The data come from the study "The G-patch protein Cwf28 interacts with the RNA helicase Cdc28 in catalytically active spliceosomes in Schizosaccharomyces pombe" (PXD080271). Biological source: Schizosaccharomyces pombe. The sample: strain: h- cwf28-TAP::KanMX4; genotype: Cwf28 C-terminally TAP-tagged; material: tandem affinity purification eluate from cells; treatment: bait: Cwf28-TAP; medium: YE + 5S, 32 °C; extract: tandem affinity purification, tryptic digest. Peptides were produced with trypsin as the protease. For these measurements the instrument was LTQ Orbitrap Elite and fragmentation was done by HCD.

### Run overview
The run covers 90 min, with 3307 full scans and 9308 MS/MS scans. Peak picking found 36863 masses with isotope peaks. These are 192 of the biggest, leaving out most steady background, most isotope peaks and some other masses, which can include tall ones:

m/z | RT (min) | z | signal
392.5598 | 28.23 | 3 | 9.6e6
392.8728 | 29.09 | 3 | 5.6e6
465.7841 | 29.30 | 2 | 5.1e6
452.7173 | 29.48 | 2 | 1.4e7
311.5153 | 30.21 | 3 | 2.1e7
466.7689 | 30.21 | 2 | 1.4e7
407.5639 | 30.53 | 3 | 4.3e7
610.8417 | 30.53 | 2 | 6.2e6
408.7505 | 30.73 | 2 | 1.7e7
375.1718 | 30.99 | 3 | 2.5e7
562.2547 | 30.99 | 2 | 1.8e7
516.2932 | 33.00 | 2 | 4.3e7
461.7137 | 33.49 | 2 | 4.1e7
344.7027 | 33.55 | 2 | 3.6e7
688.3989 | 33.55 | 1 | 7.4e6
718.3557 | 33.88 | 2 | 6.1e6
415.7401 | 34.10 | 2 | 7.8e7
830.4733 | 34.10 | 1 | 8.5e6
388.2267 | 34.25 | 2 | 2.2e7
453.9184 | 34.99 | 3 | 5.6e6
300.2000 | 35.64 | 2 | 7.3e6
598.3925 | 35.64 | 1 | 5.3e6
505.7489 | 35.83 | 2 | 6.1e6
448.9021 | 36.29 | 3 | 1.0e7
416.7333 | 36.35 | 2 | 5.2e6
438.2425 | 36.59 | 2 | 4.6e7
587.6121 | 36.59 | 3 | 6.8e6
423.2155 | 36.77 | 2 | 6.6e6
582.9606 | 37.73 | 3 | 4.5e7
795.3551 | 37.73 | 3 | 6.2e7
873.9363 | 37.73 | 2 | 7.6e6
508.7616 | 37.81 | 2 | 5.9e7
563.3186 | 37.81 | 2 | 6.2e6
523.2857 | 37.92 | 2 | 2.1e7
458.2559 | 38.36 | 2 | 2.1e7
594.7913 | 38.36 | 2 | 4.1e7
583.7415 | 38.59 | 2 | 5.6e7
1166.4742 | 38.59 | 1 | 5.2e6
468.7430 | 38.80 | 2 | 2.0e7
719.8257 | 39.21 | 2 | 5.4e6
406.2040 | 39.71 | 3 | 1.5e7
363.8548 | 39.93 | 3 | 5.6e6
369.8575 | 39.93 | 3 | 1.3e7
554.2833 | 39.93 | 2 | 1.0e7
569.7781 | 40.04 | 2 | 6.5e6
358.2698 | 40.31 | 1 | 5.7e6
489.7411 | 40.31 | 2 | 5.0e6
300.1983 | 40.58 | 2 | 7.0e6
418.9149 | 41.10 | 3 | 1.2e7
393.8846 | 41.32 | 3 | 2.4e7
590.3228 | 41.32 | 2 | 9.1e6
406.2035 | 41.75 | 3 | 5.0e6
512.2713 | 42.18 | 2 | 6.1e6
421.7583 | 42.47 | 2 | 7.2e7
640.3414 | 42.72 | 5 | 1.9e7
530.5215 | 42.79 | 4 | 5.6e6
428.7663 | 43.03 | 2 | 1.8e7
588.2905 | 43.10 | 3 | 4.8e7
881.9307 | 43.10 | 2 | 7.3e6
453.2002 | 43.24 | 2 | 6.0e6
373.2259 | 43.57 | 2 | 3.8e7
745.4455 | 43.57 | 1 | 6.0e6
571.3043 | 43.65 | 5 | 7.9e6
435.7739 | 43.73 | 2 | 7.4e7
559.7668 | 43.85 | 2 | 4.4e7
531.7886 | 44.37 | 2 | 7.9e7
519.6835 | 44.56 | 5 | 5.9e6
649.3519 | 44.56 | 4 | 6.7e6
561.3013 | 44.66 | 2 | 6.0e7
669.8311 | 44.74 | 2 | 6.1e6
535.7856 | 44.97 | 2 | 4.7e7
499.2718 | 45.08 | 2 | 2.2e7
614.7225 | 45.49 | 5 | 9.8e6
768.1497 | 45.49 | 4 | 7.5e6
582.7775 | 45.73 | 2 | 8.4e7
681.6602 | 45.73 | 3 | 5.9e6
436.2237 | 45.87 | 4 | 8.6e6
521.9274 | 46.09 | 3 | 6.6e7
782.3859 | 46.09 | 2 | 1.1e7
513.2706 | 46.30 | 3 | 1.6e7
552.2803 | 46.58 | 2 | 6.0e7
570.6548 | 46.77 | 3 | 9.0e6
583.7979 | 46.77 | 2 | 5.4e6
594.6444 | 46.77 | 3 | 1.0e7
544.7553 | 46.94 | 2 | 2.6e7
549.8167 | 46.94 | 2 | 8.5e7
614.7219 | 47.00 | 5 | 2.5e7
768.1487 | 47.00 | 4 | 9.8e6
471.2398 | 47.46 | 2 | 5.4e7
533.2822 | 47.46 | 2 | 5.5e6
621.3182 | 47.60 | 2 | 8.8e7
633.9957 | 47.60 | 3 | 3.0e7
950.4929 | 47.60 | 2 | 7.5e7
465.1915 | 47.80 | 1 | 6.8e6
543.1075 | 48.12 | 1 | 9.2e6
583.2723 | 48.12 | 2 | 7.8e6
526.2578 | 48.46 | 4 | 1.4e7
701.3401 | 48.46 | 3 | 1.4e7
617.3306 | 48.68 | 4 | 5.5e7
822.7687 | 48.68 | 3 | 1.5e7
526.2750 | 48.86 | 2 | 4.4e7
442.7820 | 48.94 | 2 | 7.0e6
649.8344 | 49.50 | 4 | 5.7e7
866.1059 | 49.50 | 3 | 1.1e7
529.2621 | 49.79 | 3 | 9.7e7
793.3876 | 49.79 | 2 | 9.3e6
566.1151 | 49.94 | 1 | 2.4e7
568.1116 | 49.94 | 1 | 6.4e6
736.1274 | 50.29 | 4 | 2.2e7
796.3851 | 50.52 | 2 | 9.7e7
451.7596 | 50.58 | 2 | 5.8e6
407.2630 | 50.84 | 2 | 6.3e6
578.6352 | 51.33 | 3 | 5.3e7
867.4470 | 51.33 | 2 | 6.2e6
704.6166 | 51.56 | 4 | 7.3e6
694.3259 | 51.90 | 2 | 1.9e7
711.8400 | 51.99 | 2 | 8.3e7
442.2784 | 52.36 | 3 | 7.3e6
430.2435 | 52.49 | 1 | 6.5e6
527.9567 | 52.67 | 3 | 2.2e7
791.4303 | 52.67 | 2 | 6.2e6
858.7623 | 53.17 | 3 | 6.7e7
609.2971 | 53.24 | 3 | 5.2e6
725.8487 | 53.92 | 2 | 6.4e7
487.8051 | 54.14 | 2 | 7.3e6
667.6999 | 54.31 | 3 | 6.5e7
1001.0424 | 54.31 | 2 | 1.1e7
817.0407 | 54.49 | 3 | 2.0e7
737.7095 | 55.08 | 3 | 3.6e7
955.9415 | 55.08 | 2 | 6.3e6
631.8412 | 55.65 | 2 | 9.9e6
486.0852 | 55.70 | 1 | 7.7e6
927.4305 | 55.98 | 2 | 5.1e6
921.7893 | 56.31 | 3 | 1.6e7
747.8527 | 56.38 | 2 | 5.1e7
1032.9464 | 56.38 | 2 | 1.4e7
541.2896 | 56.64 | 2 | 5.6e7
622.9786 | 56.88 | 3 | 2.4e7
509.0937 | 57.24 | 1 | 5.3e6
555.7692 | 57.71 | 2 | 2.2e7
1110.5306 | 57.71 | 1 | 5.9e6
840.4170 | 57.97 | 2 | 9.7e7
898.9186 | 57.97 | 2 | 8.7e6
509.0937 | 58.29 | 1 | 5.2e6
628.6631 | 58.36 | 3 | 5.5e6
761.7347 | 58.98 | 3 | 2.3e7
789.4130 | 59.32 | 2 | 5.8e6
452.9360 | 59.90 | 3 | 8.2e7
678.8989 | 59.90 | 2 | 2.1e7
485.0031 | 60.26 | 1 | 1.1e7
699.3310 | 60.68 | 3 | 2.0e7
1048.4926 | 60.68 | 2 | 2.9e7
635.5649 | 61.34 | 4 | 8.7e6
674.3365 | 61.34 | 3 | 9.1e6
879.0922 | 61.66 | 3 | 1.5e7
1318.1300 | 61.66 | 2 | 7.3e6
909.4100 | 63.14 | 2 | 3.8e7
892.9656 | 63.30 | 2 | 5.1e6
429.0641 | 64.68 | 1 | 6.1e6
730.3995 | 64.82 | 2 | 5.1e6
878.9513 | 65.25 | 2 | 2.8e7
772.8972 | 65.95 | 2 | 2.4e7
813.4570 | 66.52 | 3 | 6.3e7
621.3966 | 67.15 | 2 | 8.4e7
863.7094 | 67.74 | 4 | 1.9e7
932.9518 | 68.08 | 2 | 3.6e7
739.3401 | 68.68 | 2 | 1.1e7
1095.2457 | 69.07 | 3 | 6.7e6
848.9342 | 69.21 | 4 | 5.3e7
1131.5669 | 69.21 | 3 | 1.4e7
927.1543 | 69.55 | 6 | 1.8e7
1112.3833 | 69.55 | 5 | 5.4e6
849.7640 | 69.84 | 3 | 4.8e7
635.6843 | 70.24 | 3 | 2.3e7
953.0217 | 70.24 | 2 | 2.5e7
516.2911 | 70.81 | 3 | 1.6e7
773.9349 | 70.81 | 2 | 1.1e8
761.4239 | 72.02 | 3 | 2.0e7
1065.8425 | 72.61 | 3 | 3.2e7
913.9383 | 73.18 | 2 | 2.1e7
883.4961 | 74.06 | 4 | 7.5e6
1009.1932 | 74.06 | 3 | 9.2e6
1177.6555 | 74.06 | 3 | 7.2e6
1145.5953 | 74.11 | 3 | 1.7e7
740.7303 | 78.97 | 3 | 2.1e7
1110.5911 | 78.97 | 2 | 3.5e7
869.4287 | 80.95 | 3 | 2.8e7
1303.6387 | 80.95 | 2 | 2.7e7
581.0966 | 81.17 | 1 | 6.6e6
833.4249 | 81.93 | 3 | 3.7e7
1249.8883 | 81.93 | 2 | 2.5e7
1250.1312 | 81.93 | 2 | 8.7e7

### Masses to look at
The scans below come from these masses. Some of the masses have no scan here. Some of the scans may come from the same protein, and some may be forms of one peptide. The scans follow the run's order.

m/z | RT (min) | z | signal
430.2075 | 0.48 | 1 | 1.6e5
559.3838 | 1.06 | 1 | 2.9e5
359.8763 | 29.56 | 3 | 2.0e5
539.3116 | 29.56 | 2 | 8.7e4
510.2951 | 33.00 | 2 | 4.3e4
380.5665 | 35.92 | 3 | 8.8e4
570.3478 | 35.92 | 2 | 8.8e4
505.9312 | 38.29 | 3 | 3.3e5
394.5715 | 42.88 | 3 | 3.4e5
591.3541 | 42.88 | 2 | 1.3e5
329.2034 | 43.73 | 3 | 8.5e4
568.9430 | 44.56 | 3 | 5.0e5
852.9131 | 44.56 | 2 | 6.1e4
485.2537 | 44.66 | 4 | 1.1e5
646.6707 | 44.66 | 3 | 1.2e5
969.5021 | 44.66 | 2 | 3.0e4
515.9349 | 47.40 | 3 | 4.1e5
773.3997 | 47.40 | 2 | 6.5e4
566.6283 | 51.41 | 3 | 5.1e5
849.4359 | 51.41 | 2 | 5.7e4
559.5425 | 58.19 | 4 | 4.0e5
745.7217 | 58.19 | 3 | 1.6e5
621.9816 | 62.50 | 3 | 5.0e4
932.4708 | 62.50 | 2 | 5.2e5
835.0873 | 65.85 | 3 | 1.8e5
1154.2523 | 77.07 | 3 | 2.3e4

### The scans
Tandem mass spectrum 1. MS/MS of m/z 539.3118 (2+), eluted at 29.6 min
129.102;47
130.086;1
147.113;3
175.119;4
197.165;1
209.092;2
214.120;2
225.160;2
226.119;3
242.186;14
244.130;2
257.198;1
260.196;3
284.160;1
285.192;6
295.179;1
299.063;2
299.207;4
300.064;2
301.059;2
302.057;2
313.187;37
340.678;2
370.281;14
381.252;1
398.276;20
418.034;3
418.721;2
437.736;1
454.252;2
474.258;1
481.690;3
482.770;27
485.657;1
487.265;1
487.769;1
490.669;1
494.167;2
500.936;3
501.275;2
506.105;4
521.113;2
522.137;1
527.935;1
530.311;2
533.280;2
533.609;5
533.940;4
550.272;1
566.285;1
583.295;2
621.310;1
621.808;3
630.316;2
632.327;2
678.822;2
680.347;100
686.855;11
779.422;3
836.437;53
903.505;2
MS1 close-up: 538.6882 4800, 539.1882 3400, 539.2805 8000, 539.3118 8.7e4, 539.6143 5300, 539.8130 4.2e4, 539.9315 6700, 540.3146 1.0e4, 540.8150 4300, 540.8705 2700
Shortlist:
* IKGVPEAAHR 99%
Protein: Pre-mRNA-splicing factor prp5 (prp5, O13615)
Fragment annotation:
175.119,y1
225.160,b2-17
242.186,b2
285.192,internal-KGV
299.207,b3
340.678,y6(2+)
370.281,a4
381.252,b4-17
398.276,b4
418.721,y8(2+)
454.252,y4
474.258,y9-17(2+)
482.770,y9(2+)
530.311,precursor-18(2+)
583.295,y5
680.347,y6
779.422,y7
836.437,y8
903.505,b9

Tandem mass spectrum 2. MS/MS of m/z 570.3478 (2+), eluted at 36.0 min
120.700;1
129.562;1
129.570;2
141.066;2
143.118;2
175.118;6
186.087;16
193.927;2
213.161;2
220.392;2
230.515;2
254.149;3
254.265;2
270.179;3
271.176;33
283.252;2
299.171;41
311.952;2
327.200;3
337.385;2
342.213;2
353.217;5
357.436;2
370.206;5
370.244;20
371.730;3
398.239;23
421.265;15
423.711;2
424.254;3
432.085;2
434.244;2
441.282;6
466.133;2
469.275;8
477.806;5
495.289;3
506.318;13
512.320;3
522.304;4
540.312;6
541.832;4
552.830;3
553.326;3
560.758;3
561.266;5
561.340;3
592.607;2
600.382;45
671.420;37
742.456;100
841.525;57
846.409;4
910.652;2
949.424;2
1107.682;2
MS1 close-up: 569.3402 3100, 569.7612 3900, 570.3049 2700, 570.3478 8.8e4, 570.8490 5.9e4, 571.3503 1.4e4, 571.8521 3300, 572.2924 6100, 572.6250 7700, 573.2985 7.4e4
Shortlist:
* GAGLVAAPVTKR 99%
Protein: Small ribosomal subunit protein uS5 (rps2, O74892)
Fragment annotation:
175.118,y1
186.087,b3
213.161,internal-LV
270.179,internal-GLV
271.176,a4
299.171,b4
370.244,a5
371.730,y7(2+)
398.239,b5
421.265,y8(2+)
441.282,a6
469.275,b6
477.806,y9(2+)
506.318,y10(2+)
512.320,a7
522.304,b7-18
540.312,b7
541.832,y11(2+)
561.340,precursor-18(2+)
600.382,y5
671.420,y6
742.456,y7
841.525,y8

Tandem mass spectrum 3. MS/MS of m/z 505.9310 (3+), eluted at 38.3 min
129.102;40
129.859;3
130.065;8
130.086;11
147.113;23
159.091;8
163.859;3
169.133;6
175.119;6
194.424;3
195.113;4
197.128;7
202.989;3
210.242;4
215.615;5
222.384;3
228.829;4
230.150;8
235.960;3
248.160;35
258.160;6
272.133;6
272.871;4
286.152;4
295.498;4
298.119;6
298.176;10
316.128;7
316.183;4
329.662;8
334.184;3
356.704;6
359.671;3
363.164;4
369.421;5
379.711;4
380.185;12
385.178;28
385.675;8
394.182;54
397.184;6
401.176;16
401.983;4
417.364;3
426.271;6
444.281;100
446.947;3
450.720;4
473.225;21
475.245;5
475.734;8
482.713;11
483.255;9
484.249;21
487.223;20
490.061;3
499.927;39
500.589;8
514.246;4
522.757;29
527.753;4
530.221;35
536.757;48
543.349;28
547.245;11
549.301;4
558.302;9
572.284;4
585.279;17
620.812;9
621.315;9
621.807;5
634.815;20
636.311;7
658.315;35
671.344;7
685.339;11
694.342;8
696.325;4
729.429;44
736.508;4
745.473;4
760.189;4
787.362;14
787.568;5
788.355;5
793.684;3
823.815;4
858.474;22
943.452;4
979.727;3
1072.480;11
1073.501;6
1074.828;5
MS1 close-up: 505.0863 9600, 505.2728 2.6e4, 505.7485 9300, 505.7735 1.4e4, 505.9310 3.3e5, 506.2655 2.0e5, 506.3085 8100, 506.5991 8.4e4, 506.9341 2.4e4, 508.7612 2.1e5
Shortlist:
* RDEEKEWVPVTK 99%
Protein: Small ribosomal subunit protein uS5 (rps2, O74892)
Fragment annotation:
129.102,y1-18
130.086,y1-17
147.113,y1
159.091,W immonium
169.133,internal-VP-28
197.128,internal-VP
230.150,y2-18
248.160,y2
272.133,b2
298.119,internal-EW-18
298.176,internal-PVT
316.128,internal-EW
329.662,b5(2+)
356.704,y6-17(2+)
385.178,b6-18(2+)
394.182,b6(2+)
401.176,b3
426.271,y4-18
444.281,y4
487.223,b7(2+)
499.927,precursor-18(3+)
527.753,b8-18(2+)
530.221,b4
536.757,b8(2+)
543.349,y5
549.301,y9-18(2+)
558.302,y9(2+)
585.279,b9(2+)
634.815,b10(2+)
658.315,b5
671.344,y11-18(2+)
685.339,b11(2+)
729.429,y6
787.362,b6
858.474,y7

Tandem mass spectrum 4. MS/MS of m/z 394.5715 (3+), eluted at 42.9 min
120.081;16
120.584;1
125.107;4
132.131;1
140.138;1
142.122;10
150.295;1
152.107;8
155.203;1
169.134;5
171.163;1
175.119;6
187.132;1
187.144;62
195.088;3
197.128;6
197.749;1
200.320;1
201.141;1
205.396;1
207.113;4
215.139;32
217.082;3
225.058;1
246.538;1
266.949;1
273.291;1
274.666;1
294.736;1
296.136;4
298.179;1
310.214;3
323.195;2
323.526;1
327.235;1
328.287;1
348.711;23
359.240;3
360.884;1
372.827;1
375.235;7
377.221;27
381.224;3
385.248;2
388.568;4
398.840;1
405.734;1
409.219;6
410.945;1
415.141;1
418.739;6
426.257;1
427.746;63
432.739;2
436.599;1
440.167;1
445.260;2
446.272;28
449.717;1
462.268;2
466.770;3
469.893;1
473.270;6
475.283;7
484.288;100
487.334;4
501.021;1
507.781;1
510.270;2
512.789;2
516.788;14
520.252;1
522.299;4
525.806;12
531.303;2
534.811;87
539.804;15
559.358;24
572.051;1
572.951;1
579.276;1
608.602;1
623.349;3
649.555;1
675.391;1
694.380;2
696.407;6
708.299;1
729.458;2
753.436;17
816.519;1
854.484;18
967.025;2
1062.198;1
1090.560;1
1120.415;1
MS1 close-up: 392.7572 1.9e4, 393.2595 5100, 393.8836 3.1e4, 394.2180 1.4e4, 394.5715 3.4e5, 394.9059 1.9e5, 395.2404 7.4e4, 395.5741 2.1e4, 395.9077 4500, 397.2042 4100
Shortlist:
* LTLTGHIATVR 99%
Protein: Pre-mRNA-splicing factor prp5 (prp5, O13615)
Fragment annotation:
175.119,y1
187.144,a2
195.088,internal-GH
197.128,b2-18
215.139,b2
296.136,internal-TGH
310.214,b3-18
323.195,y9(3+)
348.711,y6(2+)
375.235,y3
377.221,y7(2+)
388.568,precursor-18(3+)
409.219,internal-LTGH
418.739,y8-18(2+)
427.746,y8(2+)
446.272,y4
475.283,y9-18(2+)
484.288,y9(2+)
525.806,y10-18(2+)
534.811,y10(2+)
559.358,y5
623.349,b6
753.436,y7
854.484,y8

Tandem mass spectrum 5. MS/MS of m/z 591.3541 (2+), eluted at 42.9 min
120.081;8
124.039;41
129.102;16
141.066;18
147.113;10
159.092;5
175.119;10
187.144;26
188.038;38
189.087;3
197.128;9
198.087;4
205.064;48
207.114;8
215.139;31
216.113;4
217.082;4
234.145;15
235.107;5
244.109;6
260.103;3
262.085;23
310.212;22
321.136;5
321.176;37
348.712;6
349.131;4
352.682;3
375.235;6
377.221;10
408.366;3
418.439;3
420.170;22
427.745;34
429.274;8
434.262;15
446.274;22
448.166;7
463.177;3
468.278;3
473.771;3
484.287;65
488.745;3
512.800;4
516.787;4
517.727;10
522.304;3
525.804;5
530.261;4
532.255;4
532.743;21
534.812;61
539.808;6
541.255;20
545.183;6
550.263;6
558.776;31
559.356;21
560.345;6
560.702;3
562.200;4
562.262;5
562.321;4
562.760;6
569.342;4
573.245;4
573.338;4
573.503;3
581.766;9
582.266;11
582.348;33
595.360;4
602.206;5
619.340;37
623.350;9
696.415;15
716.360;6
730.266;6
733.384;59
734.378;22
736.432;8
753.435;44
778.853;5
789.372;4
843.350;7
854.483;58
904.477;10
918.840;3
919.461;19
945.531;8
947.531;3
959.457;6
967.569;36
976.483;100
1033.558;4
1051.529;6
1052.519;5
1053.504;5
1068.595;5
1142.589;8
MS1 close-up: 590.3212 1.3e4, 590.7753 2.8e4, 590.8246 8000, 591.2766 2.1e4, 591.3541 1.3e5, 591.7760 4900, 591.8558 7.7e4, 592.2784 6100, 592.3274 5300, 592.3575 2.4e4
Same neutral mass as scan 4, in a different charge state and at about the same time. Recurring here: scan 4's y5, y6(2+), y7, y7(2+), y8, y8(2+), y9(2+) and y10(2+).
Shortlist:
* LTLTGHIATVR 99%
Protein: Pre-mRNA-splicing factor prp5 (prp5, O13615)
Fragment annotation:
175.119,y1
187.144,a2
197.128,b2-18
215.139,b2
310.212,b3-18
348.712,y6(2+)
375.235,y3
377.221,y7(2+)
427.745,y8(2+)
429.274,b4
446.274,y4
468.278,b5-18
484.287,y9(2+)
525.804,y10-18(2+)
534.812,y10(2+)
559.356,y5
582.348,precursor-18(2+)
595.360,a6
623.350,b6
696.415,y6
736.432,b7
753.435,y7
854.483,y8
967.569,y9

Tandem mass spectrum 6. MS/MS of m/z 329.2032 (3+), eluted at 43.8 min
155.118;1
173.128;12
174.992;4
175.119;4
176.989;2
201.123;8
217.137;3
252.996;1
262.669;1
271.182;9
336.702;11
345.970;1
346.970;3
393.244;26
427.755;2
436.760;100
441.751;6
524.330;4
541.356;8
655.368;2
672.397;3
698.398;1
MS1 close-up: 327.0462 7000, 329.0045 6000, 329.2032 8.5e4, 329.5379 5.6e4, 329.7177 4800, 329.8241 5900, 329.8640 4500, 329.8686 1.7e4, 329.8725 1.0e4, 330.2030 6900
Shortlist:
* LSIMPIRR 99%
Protein: Small ribosomal subunit protein uS5 (rps2, O74892)
Fragment annotation:
173.128,a2
175.119,y1
201.123,b2
262.669,y4-17(2+)
271.182,y4(2+)
336.702,y5(2+)
393.244,y6(2+)
427.755,y7-18(2+)
436.760,y7(2+)
524.330,y4-17
541.356,y4
655.368,y5-17
672.397,y5

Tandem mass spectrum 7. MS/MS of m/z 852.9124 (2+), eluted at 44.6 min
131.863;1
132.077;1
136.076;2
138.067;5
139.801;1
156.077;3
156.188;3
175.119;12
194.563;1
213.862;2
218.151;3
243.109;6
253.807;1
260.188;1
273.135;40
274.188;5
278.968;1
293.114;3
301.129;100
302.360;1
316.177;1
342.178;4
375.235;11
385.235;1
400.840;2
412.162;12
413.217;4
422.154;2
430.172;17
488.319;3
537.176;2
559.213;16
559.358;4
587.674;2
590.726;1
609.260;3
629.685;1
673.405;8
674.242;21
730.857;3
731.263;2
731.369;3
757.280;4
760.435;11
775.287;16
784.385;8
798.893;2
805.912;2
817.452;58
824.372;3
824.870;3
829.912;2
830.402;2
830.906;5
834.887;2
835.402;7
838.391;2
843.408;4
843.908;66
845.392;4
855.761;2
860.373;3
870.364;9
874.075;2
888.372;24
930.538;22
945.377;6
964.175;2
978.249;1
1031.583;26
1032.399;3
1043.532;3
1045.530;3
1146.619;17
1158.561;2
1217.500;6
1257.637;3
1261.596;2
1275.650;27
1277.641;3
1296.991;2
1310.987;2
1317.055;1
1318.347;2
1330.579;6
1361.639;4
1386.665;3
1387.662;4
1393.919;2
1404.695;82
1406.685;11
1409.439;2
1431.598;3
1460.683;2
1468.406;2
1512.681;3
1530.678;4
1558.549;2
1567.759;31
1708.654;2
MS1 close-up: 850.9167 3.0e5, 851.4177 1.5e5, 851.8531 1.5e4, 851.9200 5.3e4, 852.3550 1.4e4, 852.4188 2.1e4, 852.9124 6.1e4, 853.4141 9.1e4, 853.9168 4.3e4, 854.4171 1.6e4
Shortlist:
* HYEEDTIGSNALTVR 99%
Protein: Pre-mRNA-splicing factor prp5 (prp5, O13615)
Fragment annotation:
136.076,Y immonium
175.119,y1
273.135,a2
274.188,y2
293.114,internal-YE
301.129,b2
375.235,y3
412.162,b3-18
422.154,internal-YEE
430.172,b3
488.319,y4
559.213,b4
559.358,y5
609.260,b11(2+)
673.405,y6
674.242,b5
757.280,b6-18
760.435,y7
775.287,b6
784.385,y14(2+)
817.452,y8
843.908,precursor-18(2+)
860.373,a7
870.364,b7-18
888.372,b7
930.538,y9
1031.583,y10
1146.619,y11
1217.500,b11
1257.637,y12-18
1275.650,y12
1330.579,b12
1387.662,y13-17
1404.695,y13
1512.681,b14-18
1567.759,y14

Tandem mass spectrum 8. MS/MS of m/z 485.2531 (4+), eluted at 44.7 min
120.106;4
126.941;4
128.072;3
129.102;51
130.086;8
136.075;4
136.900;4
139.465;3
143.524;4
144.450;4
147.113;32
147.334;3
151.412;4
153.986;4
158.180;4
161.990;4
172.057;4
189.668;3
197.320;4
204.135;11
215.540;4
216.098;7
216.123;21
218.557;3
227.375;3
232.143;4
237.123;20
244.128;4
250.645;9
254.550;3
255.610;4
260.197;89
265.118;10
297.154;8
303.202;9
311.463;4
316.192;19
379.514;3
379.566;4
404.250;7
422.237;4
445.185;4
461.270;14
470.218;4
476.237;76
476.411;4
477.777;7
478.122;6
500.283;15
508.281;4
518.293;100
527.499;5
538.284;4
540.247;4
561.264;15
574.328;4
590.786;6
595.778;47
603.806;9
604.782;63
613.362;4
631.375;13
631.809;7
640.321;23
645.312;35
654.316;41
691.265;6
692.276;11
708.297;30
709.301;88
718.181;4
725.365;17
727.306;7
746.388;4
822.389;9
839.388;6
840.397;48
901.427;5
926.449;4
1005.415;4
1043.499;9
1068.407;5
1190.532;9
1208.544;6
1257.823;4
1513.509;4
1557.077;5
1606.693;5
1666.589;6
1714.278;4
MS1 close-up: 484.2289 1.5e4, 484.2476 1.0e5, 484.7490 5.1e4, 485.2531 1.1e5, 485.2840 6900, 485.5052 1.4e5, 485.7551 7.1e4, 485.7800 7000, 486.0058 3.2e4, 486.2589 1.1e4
Shortlist:
* TYKEHLEYGSVLGGTVGK 99%
Protein: Pre-mRNA-splicing factor prp5 (prp5, O13615)
Fragment annotation:
129.102,y1-18
130.086,y1-17
136.075,Y immonium
147.113,y1
204.135,y2
216.098,internal-GGT
237.123,a2
244.128,internal-GSV
250.645,y6-18(2+)
265.118,b2
303.202,y3
316.192,y7(2+)
404.250,y4
461.270,y5
500.283,y6-18
518.293,y6
561.264,b9(2+)
595.778,b10-18(2+)
604.782,b10(2+)
613.362,y7-18
631.375,y7
645.312,b11-18(2+)
654.316,b11(2+)

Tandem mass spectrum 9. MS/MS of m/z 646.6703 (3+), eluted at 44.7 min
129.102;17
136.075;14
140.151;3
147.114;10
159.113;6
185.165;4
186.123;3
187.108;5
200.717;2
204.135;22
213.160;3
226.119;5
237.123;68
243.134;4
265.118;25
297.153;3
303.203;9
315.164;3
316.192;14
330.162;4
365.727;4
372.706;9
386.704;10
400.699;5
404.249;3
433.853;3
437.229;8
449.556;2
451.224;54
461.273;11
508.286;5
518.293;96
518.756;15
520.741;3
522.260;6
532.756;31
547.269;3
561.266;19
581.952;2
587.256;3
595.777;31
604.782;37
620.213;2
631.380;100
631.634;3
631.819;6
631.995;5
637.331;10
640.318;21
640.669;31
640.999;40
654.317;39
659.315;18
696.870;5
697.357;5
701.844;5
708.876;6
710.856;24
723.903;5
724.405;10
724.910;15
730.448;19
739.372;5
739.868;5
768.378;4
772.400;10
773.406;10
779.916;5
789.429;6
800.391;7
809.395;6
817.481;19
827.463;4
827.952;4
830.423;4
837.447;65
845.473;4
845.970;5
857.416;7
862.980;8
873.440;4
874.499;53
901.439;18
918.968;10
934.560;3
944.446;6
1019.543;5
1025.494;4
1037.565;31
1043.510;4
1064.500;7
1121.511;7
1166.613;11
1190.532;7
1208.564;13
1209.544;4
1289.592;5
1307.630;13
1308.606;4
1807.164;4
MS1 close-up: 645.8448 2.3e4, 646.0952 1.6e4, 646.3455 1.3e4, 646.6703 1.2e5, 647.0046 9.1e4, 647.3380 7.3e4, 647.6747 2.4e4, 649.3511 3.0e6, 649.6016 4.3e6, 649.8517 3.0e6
The same neutral mass as scan 8, at another charge and at about the same time. The peaks in common include scan 8's y1, y2, y3, y4, y5, y6, y7 and y7(2+).
Shortlist:
* TYKEHLEYGSVLGGTVGK 99%
Protein: Pre-mRNA-splicing factor prp5 (prp5, O13615)
Fragment annotation:
129.102,y1-18
136.075,Y immonium
147.114,y1
185.165,internal-VL-28
186.123,y2-18
187.108,y2-17
204.135,y2
213.160,internal-VL
237.123,a2
243.134,internal-LE
265.118,b2
303.203,y3
315.164,internal-GGTV
316.192,y7(2+)
330.162,b5(2+)
365.727,y8(2+)
386.704,b6(2+)
404.249,y4
451.224,b7(2+)
461.273,y5
508.286,internal-KEHL
518.293,y6
522.260,b4
532.756,b8(2+)
561.266,b9(2+)
595.777,b10-18(2+)
604.782,b10(2+)
631.380,y7
640.669,precursor-18(3+)
640.999,precursor-17(3+)
654.317,b11(2+)
659.315,b5
701.844,b12-18(2+)
708.876,y14(2+)
710.856,b12(2+)
730.448,y8
739.372,b13(2+)
739.868,b13(2+)+i
772.400,b6
773.406,y15(2+)
809.395,b15-18(2+)
817.481,y9
837.447,y16(2+)
874.499,y10
901.439,b7
918.968,y17(2+)
1019.543,y11-18
1037.565,y11
1064.500,b8
1121.511,b9
1166.613,y12
1190.532,b10-18
1208.564,b10
1307.630,b11

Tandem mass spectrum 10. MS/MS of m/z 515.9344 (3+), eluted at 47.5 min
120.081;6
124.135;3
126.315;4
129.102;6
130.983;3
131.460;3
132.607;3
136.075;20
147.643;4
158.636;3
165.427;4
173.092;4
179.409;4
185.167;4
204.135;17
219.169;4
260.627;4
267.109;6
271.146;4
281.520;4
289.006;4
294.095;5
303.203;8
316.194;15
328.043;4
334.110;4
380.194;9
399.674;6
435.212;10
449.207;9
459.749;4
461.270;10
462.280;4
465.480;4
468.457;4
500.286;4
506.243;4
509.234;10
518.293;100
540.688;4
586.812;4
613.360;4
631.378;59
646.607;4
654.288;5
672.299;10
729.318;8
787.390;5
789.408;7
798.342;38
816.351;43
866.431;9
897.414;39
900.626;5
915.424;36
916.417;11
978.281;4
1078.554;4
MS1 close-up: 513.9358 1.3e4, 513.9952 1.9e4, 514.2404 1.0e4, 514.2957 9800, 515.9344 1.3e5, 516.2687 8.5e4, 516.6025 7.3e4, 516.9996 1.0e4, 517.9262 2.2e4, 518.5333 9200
Against scan 8, this peptide measures about 392.20 Da lighter. Recurring here: that scan's y2, y3, y5, y6, y7 and y7(2+).
Shortlist:
* EHLEYGSVLGGTVGK 99%
Protein: Pre-mRNA-splicing factor prp5 (prp5, O13615)
Fragment annotation:
129.102,y1-18
136.075,Y immonium
204.135,y2
267.109,b2
303.203,y3
316.194,y7(2+)
380.194,b3
399.674,b7-18(2+)
449.207,b8-18(2+)
461.270,y5
500.286,y6-18
509.234,b4
518.293,y6
613.360,y7-18
631.378,y7
654.288,b5-18
672.299,b5
729.318,b6
798.342,b7-18
816.351,b7
897.414,b8-18
915.424,b8

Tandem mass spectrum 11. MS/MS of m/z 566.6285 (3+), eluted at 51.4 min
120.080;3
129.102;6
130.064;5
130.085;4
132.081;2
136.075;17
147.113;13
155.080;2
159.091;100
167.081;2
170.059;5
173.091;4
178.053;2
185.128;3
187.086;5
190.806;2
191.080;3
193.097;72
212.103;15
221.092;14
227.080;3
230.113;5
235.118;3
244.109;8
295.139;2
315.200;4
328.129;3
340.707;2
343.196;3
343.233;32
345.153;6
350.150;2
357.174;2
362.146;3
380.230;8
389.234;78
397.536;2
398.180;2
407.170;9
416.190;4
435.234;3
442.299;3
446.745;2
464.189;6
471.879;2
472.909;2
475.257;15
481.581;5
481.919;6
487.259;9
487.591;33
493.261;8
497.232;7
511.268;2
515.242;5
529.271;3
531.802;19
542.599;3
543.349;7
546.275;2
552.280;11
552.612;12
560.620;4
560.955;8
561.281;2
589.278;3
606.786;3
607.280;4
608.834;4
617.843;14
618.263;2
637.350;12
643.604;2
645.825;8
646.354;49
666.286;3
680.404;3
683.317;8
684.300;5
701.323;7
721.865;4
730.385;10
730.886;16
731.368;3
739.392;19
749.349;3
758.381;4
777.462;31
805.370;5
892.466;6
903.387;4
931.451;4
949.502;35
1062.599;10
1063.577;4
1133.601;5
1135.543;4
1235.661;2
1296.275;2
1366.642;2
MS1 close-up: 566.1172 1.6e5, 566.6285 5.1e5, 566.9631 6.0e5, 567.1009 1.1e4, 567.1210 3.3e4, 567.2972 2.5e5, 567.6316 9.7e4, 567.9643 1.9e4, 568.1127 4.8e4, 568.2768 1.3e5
Shortlist:
* GYWGTALGDPHTVPVK 99%
Protein: Small ribosomal subunit protein uS5 (rps2, O74892)
Fragment annotation:
129.102,y1-18
130.085,y1-17
136.075,Y immonium
147.113,y1
155.080,internal-TA-18
159.091,W immonium
173.091,internal-TA
185.128,internal-AL
193.097,a2
212.103,internal-GTA-18
221.092,b2
230.113,internal-GTA
235.118,internal-PH
244.109,internal-WG
340.707,y6(2+)
343.196,internal-GTAL
343.233,y3
345.153,internal-WGT
350.150,internal-YW
357.174,internal-ALGD
380.230,y7-18(2+)
389.234,y7(2+)
407.170,b3
416.190,internal-WGTA
435.234,internal-PHTV
442.299,y4
446.745,y8(2+)
464.189,b4
475.257,y9(2+)
493.261,y14(3+)
531.802,y10(2+)
543.349,y5
560.620,precursor-18(3+)
560.955,precursor-17(3+)
608.834,y12-18(2+)
617.843,y12(2+)
618.263,b6-18
637.350,y13-18(2+)
646.354,y13(2+)
680.404,y6
730.385,y14-18(2+)
730.886,y14-17(2+)
739.392,y14(2+)
777.462,y7
903.387,b9-18
949.502,y9
1062.599,y10

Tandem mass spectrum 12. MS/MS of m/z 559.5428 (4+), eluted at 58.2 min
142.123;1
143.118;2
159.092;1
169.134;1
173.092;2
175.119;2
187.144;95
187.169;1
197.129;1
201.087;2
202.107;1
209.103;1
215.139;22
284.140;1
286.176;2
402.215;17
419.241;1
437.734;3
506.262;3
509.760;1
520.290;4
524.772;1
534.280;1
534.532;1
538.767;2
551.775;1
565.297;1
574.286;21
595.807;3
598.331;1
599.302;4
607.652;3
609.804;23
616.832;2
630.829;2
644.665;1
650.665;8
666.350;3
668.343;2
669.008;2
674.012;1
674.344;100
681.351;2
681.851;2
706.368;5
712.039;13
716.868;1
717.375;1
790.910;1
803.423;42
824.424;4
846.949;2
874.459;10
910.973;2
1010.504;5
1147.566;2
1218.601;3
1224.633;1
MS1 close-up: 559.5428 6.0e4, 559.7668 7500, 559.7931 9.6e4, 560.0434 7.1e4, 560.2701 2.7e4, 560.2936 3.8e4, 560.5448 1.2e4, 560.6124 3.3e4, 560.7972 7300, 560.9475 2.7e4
Shortlist:
* TLAEQIRPEWHAPWTLMR 99%
Protein: Pre-mRNA-splicing factor prp5 (prp5, O13615)
Fragment annotation:
159.092,W immonium
173.092,internal-AE-28
175.119,y1
187.144,a2
197.129,b2-18
201.087,internal-AE
209.103,internal-HA
215.139,b2
284.140,internal-PW
286.176,b3
402.215,y6(2+)
419.241,y3
437.734,y7(2+)
506.262,y8(2+)
520.290,y4
534.280,y17(4+)
534.532,y17(4+)+i
599.302,y9(2+)
607.652,y14(3+)
650.665,y15(3+)
674.344,y16(3+)
681.351,b11(2+)
681.851,b11(2+)+i
706.368,y5
712.039,y17(3+)
716.868,b12(2+)
717.375,b12(2+)+i
803.423,y6
846.949,y13(2+)
874.459,y7
910.973,y14(2+)
1224.633,b10

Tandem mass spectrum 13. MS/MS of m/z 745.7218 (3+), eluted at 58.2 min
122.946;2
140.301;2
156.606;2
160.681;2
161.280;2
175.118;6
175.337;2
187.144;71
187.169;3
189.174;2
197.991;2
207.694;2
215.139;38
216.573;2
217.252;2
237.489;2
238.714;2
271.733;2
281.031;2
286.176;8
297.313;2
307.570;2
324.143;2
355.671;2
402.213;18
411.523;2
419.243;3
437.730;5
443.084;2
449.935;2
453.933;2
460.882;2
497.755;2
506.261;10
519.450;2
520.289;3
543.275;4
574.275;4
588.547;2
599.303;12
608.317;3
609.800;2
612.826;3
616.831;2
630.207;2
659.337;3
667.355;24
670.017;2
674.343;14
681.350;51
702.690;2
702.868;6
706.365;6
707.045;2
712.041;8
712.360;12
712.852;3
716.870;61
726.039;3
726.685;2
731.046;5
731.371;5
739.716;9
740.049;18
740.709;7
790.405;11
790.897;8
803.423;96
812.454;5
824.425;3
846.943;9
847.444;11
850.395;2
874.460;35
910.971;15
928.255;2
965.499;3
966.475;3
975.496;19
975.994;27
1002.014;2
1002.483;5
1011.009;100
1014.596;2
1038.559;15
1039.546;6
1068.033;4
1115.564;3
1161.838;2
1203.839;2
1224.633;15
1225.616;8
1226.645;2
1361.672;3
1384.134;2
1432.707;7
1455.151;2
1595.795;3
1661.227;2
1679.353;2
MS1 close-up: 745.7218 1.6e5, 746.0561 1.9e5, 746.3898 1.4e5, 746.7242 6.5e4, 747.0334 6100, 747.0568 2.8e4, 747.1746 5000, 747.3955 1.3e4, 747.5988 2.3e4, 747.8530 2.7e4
Same neutral mass as scan 12, in a different charge state and at about the same time. Recurring here: scan 12's y7, y7(2+), y8(2+), y9(2+), y13(2+), y14(2+), y16(3+) and y17(3+).
Shortlist:
* TLAEQIRPEWHAPWTLMR 99%
Protein: Pre-mRNA-splicing factor prp5 (prp5, O13615)
Fragment annotation:
175.118,y1
187.144,a2
215.139,b2
286.176,b3
324.143,internal-WH
402.213,y6(2+)
419.243,y3
437.730,y7(2+)
497.755,y8-17(2+)
506.261,y8(2+)
520.289,y4
543.275,b5
599.303,y9(2+)
612.826,b10(2+)
674.343,y16(3+)
681.350,b11(2+)
706.365,y5
712.041,y17(3+)
712.360,y11(2+)
716.870,b12(2+)
739.716,precursor-18(3+)
740.049,precursor-17(3+)
790.405,y12(2+)
803.423,y6
812.454,b7
846.943,y13(2+)
847.444,y13(2+)+i
874.460,y7
910.971,y14(2+)
965.499,b16(2+)
966.475,y15-18(2+)
975.496,y15(2+)
975.994,y15(2+)+i
1002.014,y16-18(2+)
1002.483,y16-17(2+)
1011.009,y16(2+)
1038.559,b9
1224.633,b10

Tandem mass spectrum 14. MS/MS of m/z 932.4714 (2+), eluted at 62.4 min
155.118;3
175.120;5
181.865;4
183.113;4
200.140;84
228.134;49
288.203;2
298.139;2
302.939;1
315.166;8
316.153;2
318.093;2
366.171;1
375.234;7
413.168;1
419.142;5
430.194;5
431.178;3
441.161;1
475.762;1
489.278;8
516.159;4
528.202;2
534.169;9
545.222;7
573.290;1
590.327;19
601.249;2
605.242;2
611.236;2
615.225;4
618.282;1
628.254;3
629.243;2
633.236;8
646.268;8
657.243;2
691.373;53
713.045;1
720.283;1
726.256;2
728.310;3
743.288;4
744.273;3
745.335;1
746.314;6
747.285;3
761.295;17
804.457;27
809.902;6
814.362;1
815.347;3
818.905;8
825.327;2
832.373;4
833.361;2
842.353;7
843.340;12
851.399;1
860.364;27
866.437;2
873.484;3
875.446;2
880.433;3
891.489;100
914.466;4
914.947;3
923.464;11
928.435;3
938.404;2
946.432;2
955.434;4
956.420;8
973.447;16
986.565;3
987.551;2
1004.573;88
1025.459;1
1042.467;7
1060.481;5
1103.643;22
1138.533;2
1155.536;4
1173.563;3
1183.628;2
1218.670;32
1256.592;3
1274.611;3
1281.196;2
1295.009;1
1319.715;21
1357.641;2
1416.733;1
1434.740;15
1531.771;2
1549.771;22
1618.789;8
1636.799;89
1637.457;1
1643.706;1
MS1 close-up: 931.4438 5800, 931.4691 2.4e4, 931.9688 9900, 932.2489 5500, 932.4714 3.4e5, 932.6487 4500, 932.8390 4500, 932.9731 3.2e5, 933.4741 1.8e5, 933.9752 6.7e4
Shortlist:
* NISDDTDVLSLTTNSLR 99%
Protein: Pre-mRNA-splicing factor prp5 (prp5, O13615)
Fragment annotation:
175.120,y1
200.140,a2
228.134,b2
288.203,y2
298.139,b3-17
315.166,b3
316.153,internal-ISD
318.093,internal-SDD
375.234,y3
413.168,b4-17
419.142,internal-SDDT
430.194,b4
431.178,internal-ISDD
489.278,y4
545.222,b5
590.327,y5
628.254,b6-18
629.243,b6-17
646.268,b6
691.373,y6
743.288,b7-18
744.273,b7-17
761.295,b7
804.457,y7
809.902,y15-18(2+)
818.905,y15(2+)
832.373,a8
842.353,b8-18
843.340,b8-17
860.364,b8
866.437,y16-18(2+)
873.484,y8-18
875.446,y16(2+)
891.489,y8
923.464,precursor-18(2+)
955.434,b9-18
956.420,b9-17
973.447,b9
986.565,y9-18
987.551,y9-17
1004.573,y9
1042.467,b10-18
1060.481,b10
1103.643,y10
1173.563,b11
1218.670,y11
1256.592,b12-18
1274.611,b12
1319.715,y12
1357.641,b13-18
1416.733,y13-18
1434.740,y13
1531.771,y14-18
1549.771,y14
1618.789,y15-18
1636.799,y15

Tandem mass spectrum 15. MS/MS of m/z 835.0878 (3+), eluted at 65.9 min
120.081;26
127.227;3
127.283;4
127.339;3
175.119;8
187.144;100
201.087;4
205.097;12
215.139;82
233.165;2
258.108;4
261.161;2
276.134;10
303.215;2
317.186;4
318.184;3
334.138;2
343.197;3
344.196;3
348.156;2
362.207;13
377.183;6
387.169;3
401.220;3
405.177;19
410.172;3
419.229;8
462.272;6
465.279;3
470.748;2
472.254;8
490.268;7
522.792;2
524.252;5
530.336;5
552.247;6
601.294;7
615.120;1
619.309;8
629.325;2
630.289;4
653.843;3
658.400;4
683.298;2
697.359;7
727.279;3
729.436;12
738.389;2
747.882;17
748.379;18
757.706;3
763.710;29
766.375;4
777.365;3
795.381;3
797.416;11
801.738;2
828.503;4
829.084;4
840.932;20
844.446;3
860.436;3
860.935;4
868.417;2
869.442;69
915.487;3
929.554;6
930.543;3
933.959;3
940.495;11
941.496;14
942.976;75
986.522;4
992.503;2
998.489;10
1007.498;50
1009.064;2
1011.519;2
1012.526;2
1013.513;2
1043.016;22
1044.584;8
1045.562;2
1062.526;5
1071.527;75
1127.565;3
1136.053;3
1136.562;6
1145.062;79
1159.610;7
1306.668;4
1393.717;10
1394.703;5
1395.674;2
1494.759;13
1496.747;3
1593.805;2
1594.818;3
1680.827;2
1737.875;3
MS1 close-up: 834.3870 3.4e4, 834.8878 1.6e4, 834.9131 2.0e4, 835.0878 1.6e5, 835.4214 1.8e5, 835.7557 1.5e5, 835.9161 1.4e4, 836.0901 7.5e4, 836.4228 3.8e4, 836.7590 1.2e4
Shortlist:
* TLFGAEFGSVTSFDDTVAQNLKR 99%
Protein: Pre-mRNA-splicing factor prp5 (prp5, O13615)
Fragment annotation:
120.081,F immonium
175.119,y1
187.144,a2
201.087,internal-AE
205.097,internal-FG
215.139,b2
233.165,internal-LF-28
258.108,internal-GAE
261.161,internal-LF
276.134,internal-FGA
303.215,y2
334.138,internal-EFG
344.196,b3-18
348.156,internal-AEF
362.207,b3
401.220,b4-18
405.177,internal-FGAE
419.229,b4
462.272,a5
465.279,y8(2+)
472.254,b5-18
490.268,b5
522.792,y9(2+)
530.336,y4
601.294,b6-18
619.309,b6
653.843,y11(2+)
658.400,y5
697.359,y12(2+)
729.436,y6
747.882,y13(2+)
748.379,y13(2+)+i
763.710,y21(3+)
766.375,b7
797.416,y14(2+)
828.503,y7
829.084,precursor-18(3+)
840.932,y15(2+)
860.436,y16-18(2+)
860.935,y16-17(2+)
869.442,y16(2+)
929.554,y8
942.976,y17(2+)
998.489,y18-18(2+)
1007.498,y18(2+)
1043.016,y19(2+)
1044.584,y9
1062.526,y20-18(2+)
1071.527,y20(2+)
1136.053,y21-18(2+)
1136.562,y21-18(2+)+i
1145.062,y21(2+)
1159.610,y10
1306.668,y11
1393.717,y12
1494.759,y13
1737.875,y16

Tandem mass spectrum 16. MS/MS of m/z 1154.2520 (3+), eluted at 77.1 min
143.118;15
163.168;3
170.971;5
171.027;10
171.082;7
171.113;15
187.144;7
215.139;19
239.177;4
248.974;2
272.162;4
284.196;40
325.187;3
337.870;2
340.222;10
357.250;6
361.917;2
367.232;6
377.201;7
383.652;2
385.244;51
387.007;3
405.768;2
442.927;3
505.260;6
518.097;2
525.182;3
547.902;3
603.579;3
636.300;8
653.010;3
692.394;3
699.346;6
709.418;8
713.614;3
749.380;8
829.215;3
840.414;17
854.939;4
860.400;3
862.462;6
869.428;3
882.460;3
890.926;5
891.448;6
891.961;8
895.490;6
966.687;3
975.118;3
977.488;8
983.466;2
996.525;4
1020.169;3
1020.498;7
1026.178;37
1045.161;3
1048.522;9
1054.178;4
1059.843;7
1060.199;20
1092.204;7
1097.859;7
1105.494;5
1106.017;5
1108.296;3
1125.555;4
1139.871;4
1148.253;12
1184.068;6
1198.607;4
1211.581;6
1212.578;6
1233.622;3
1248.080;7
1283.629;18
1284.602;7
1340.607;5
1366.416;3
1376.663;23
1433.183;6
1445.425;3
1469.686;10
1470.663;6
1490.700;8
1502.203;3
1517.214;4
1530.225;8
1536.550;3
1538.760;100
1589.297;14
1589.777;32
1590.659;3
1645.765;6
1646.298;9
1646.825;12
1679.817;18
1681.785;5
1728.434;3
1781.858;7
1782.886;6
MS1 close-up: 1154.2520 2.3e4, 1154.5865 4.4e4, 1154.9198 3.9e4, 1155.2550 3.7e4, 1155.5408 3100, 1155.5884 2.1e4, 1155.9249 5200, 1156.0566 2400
Shortlist:
* GILTPNLWAERPFGQTPIEEYADILMQTEK 99%
Protein: Small ribosomal subunit protein uS5 (rps2, O74892)
Fragment annotation:
143.118,a2
171.113,b2
187.144,internal-LT-28
215.139,internal-LT
284.196,b3
325.187,internal-PNL
357.250,a4
367.232,b4-18
377.201,y3
385.244,b4
505.260,y4
636.300,y5
692.394,b7-17
709.418,b7
749.380,y6
840.414,y14(2+)
862.462,y7
882.460,b16-18(2+)
890.926,y15(2+)
895.490,b8
977.488,y8
983.466,y17(2+)
996.525,b18(2+)
1048.522,y9
1148.253,precursor-18(3+)
1198.607,b21-17(2+)
1211.581,y10
1212.578,y10+i
1233.622,b22-18(2+)
1283.629,y22(2+)
1376.663,y23(2+)
1433.183,y24(2+)
1469.686,y12
1530.225,y26-17(2+)
1538.760,y26(2+)
1589.297,y27(2+)
1679.817,y14

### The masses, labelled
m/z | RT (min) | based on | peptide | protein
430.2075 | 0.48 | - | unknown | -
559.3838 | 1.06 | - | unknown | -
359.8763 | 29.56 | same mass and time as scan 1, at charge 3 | IKGVPEAAHR | prp5
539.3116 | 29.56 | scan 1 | IKGVPEAAHR | prp5
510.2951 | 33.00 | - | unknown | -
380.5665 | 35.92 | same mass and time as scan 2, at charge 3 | GAGLVAAPVTKR | rps2
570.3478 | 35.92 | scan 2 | GAGLVAAPVTKR | rps2
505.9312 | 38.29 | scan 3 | RDEEKEWVPVTK | rps2
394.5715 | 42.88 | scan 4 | LTLTGHIATVR | prp5
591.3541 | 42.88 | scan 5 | LTLTGHIATVR | prp5
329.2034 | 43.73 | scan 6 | LSIMPIRR | rps2
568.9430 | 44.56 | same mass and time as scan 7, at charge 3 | HYEEDTIGSNALTVR | prp5
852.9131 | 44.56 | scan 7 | HYEEDTIGSNALTVR | prp5
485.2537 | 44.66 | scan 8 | TYKEHLEYGSVLGGTVGK | prp5
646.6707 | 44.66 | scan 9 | TYKEHLEYGSVLGGTVGK | prp5
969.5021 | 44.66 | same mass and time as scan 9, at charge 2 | TYKEHLEYGSVLGGTVGK | prp5
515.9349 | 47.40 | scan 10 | EHLEYGSVLGGTVGK | prp5
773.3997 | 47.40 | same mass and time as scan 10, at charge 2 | EHLEYGSVLGGTVGK | prp5
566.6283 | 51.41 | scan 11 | GYWGTALGDPHTVPVK | rps2
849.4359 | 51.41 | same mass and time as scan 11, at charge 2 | GYWGTALGDPHTVPVK | rps2
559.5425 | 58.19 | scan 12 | TLAEQIRPEWHAPWTLMR | prp5
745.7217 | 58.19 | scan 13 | TLAEQIRPEWHAPWTLMR | prp5
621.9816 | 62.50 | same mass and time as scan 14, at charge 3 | NISDDTDVLSLTTNSLR | prp5
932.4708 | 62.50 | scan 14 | NISDDTDVLSLTTNSLR | prp5
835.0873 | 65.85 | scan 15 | TLFGAEFGSVTSFDDTVAQNLKR | prp5
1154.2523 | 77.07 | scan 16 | GILTPNLWAERPFGQTPIEEYADILMQTEK | rps2

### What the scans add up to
- Scans 1, 4, 5, 7, 8, 9, 10, 12, 13, 14 and 15: 8 peptides of Pre-mRNA-splicing factor prp5 (prp5, O13615). These scans cover residues 6-22, 26-66, 71-85, 118-127, 140-157 and 199-209 of its 473 residues.
- Scans 2, 3, 6, 11 and 16: 5 peptides of Small ribosomal subunit protein uS5 (rps2, O74892). These scans cover residues 28-39, 133-156, 174-185 and 222-251 of its 253 residues.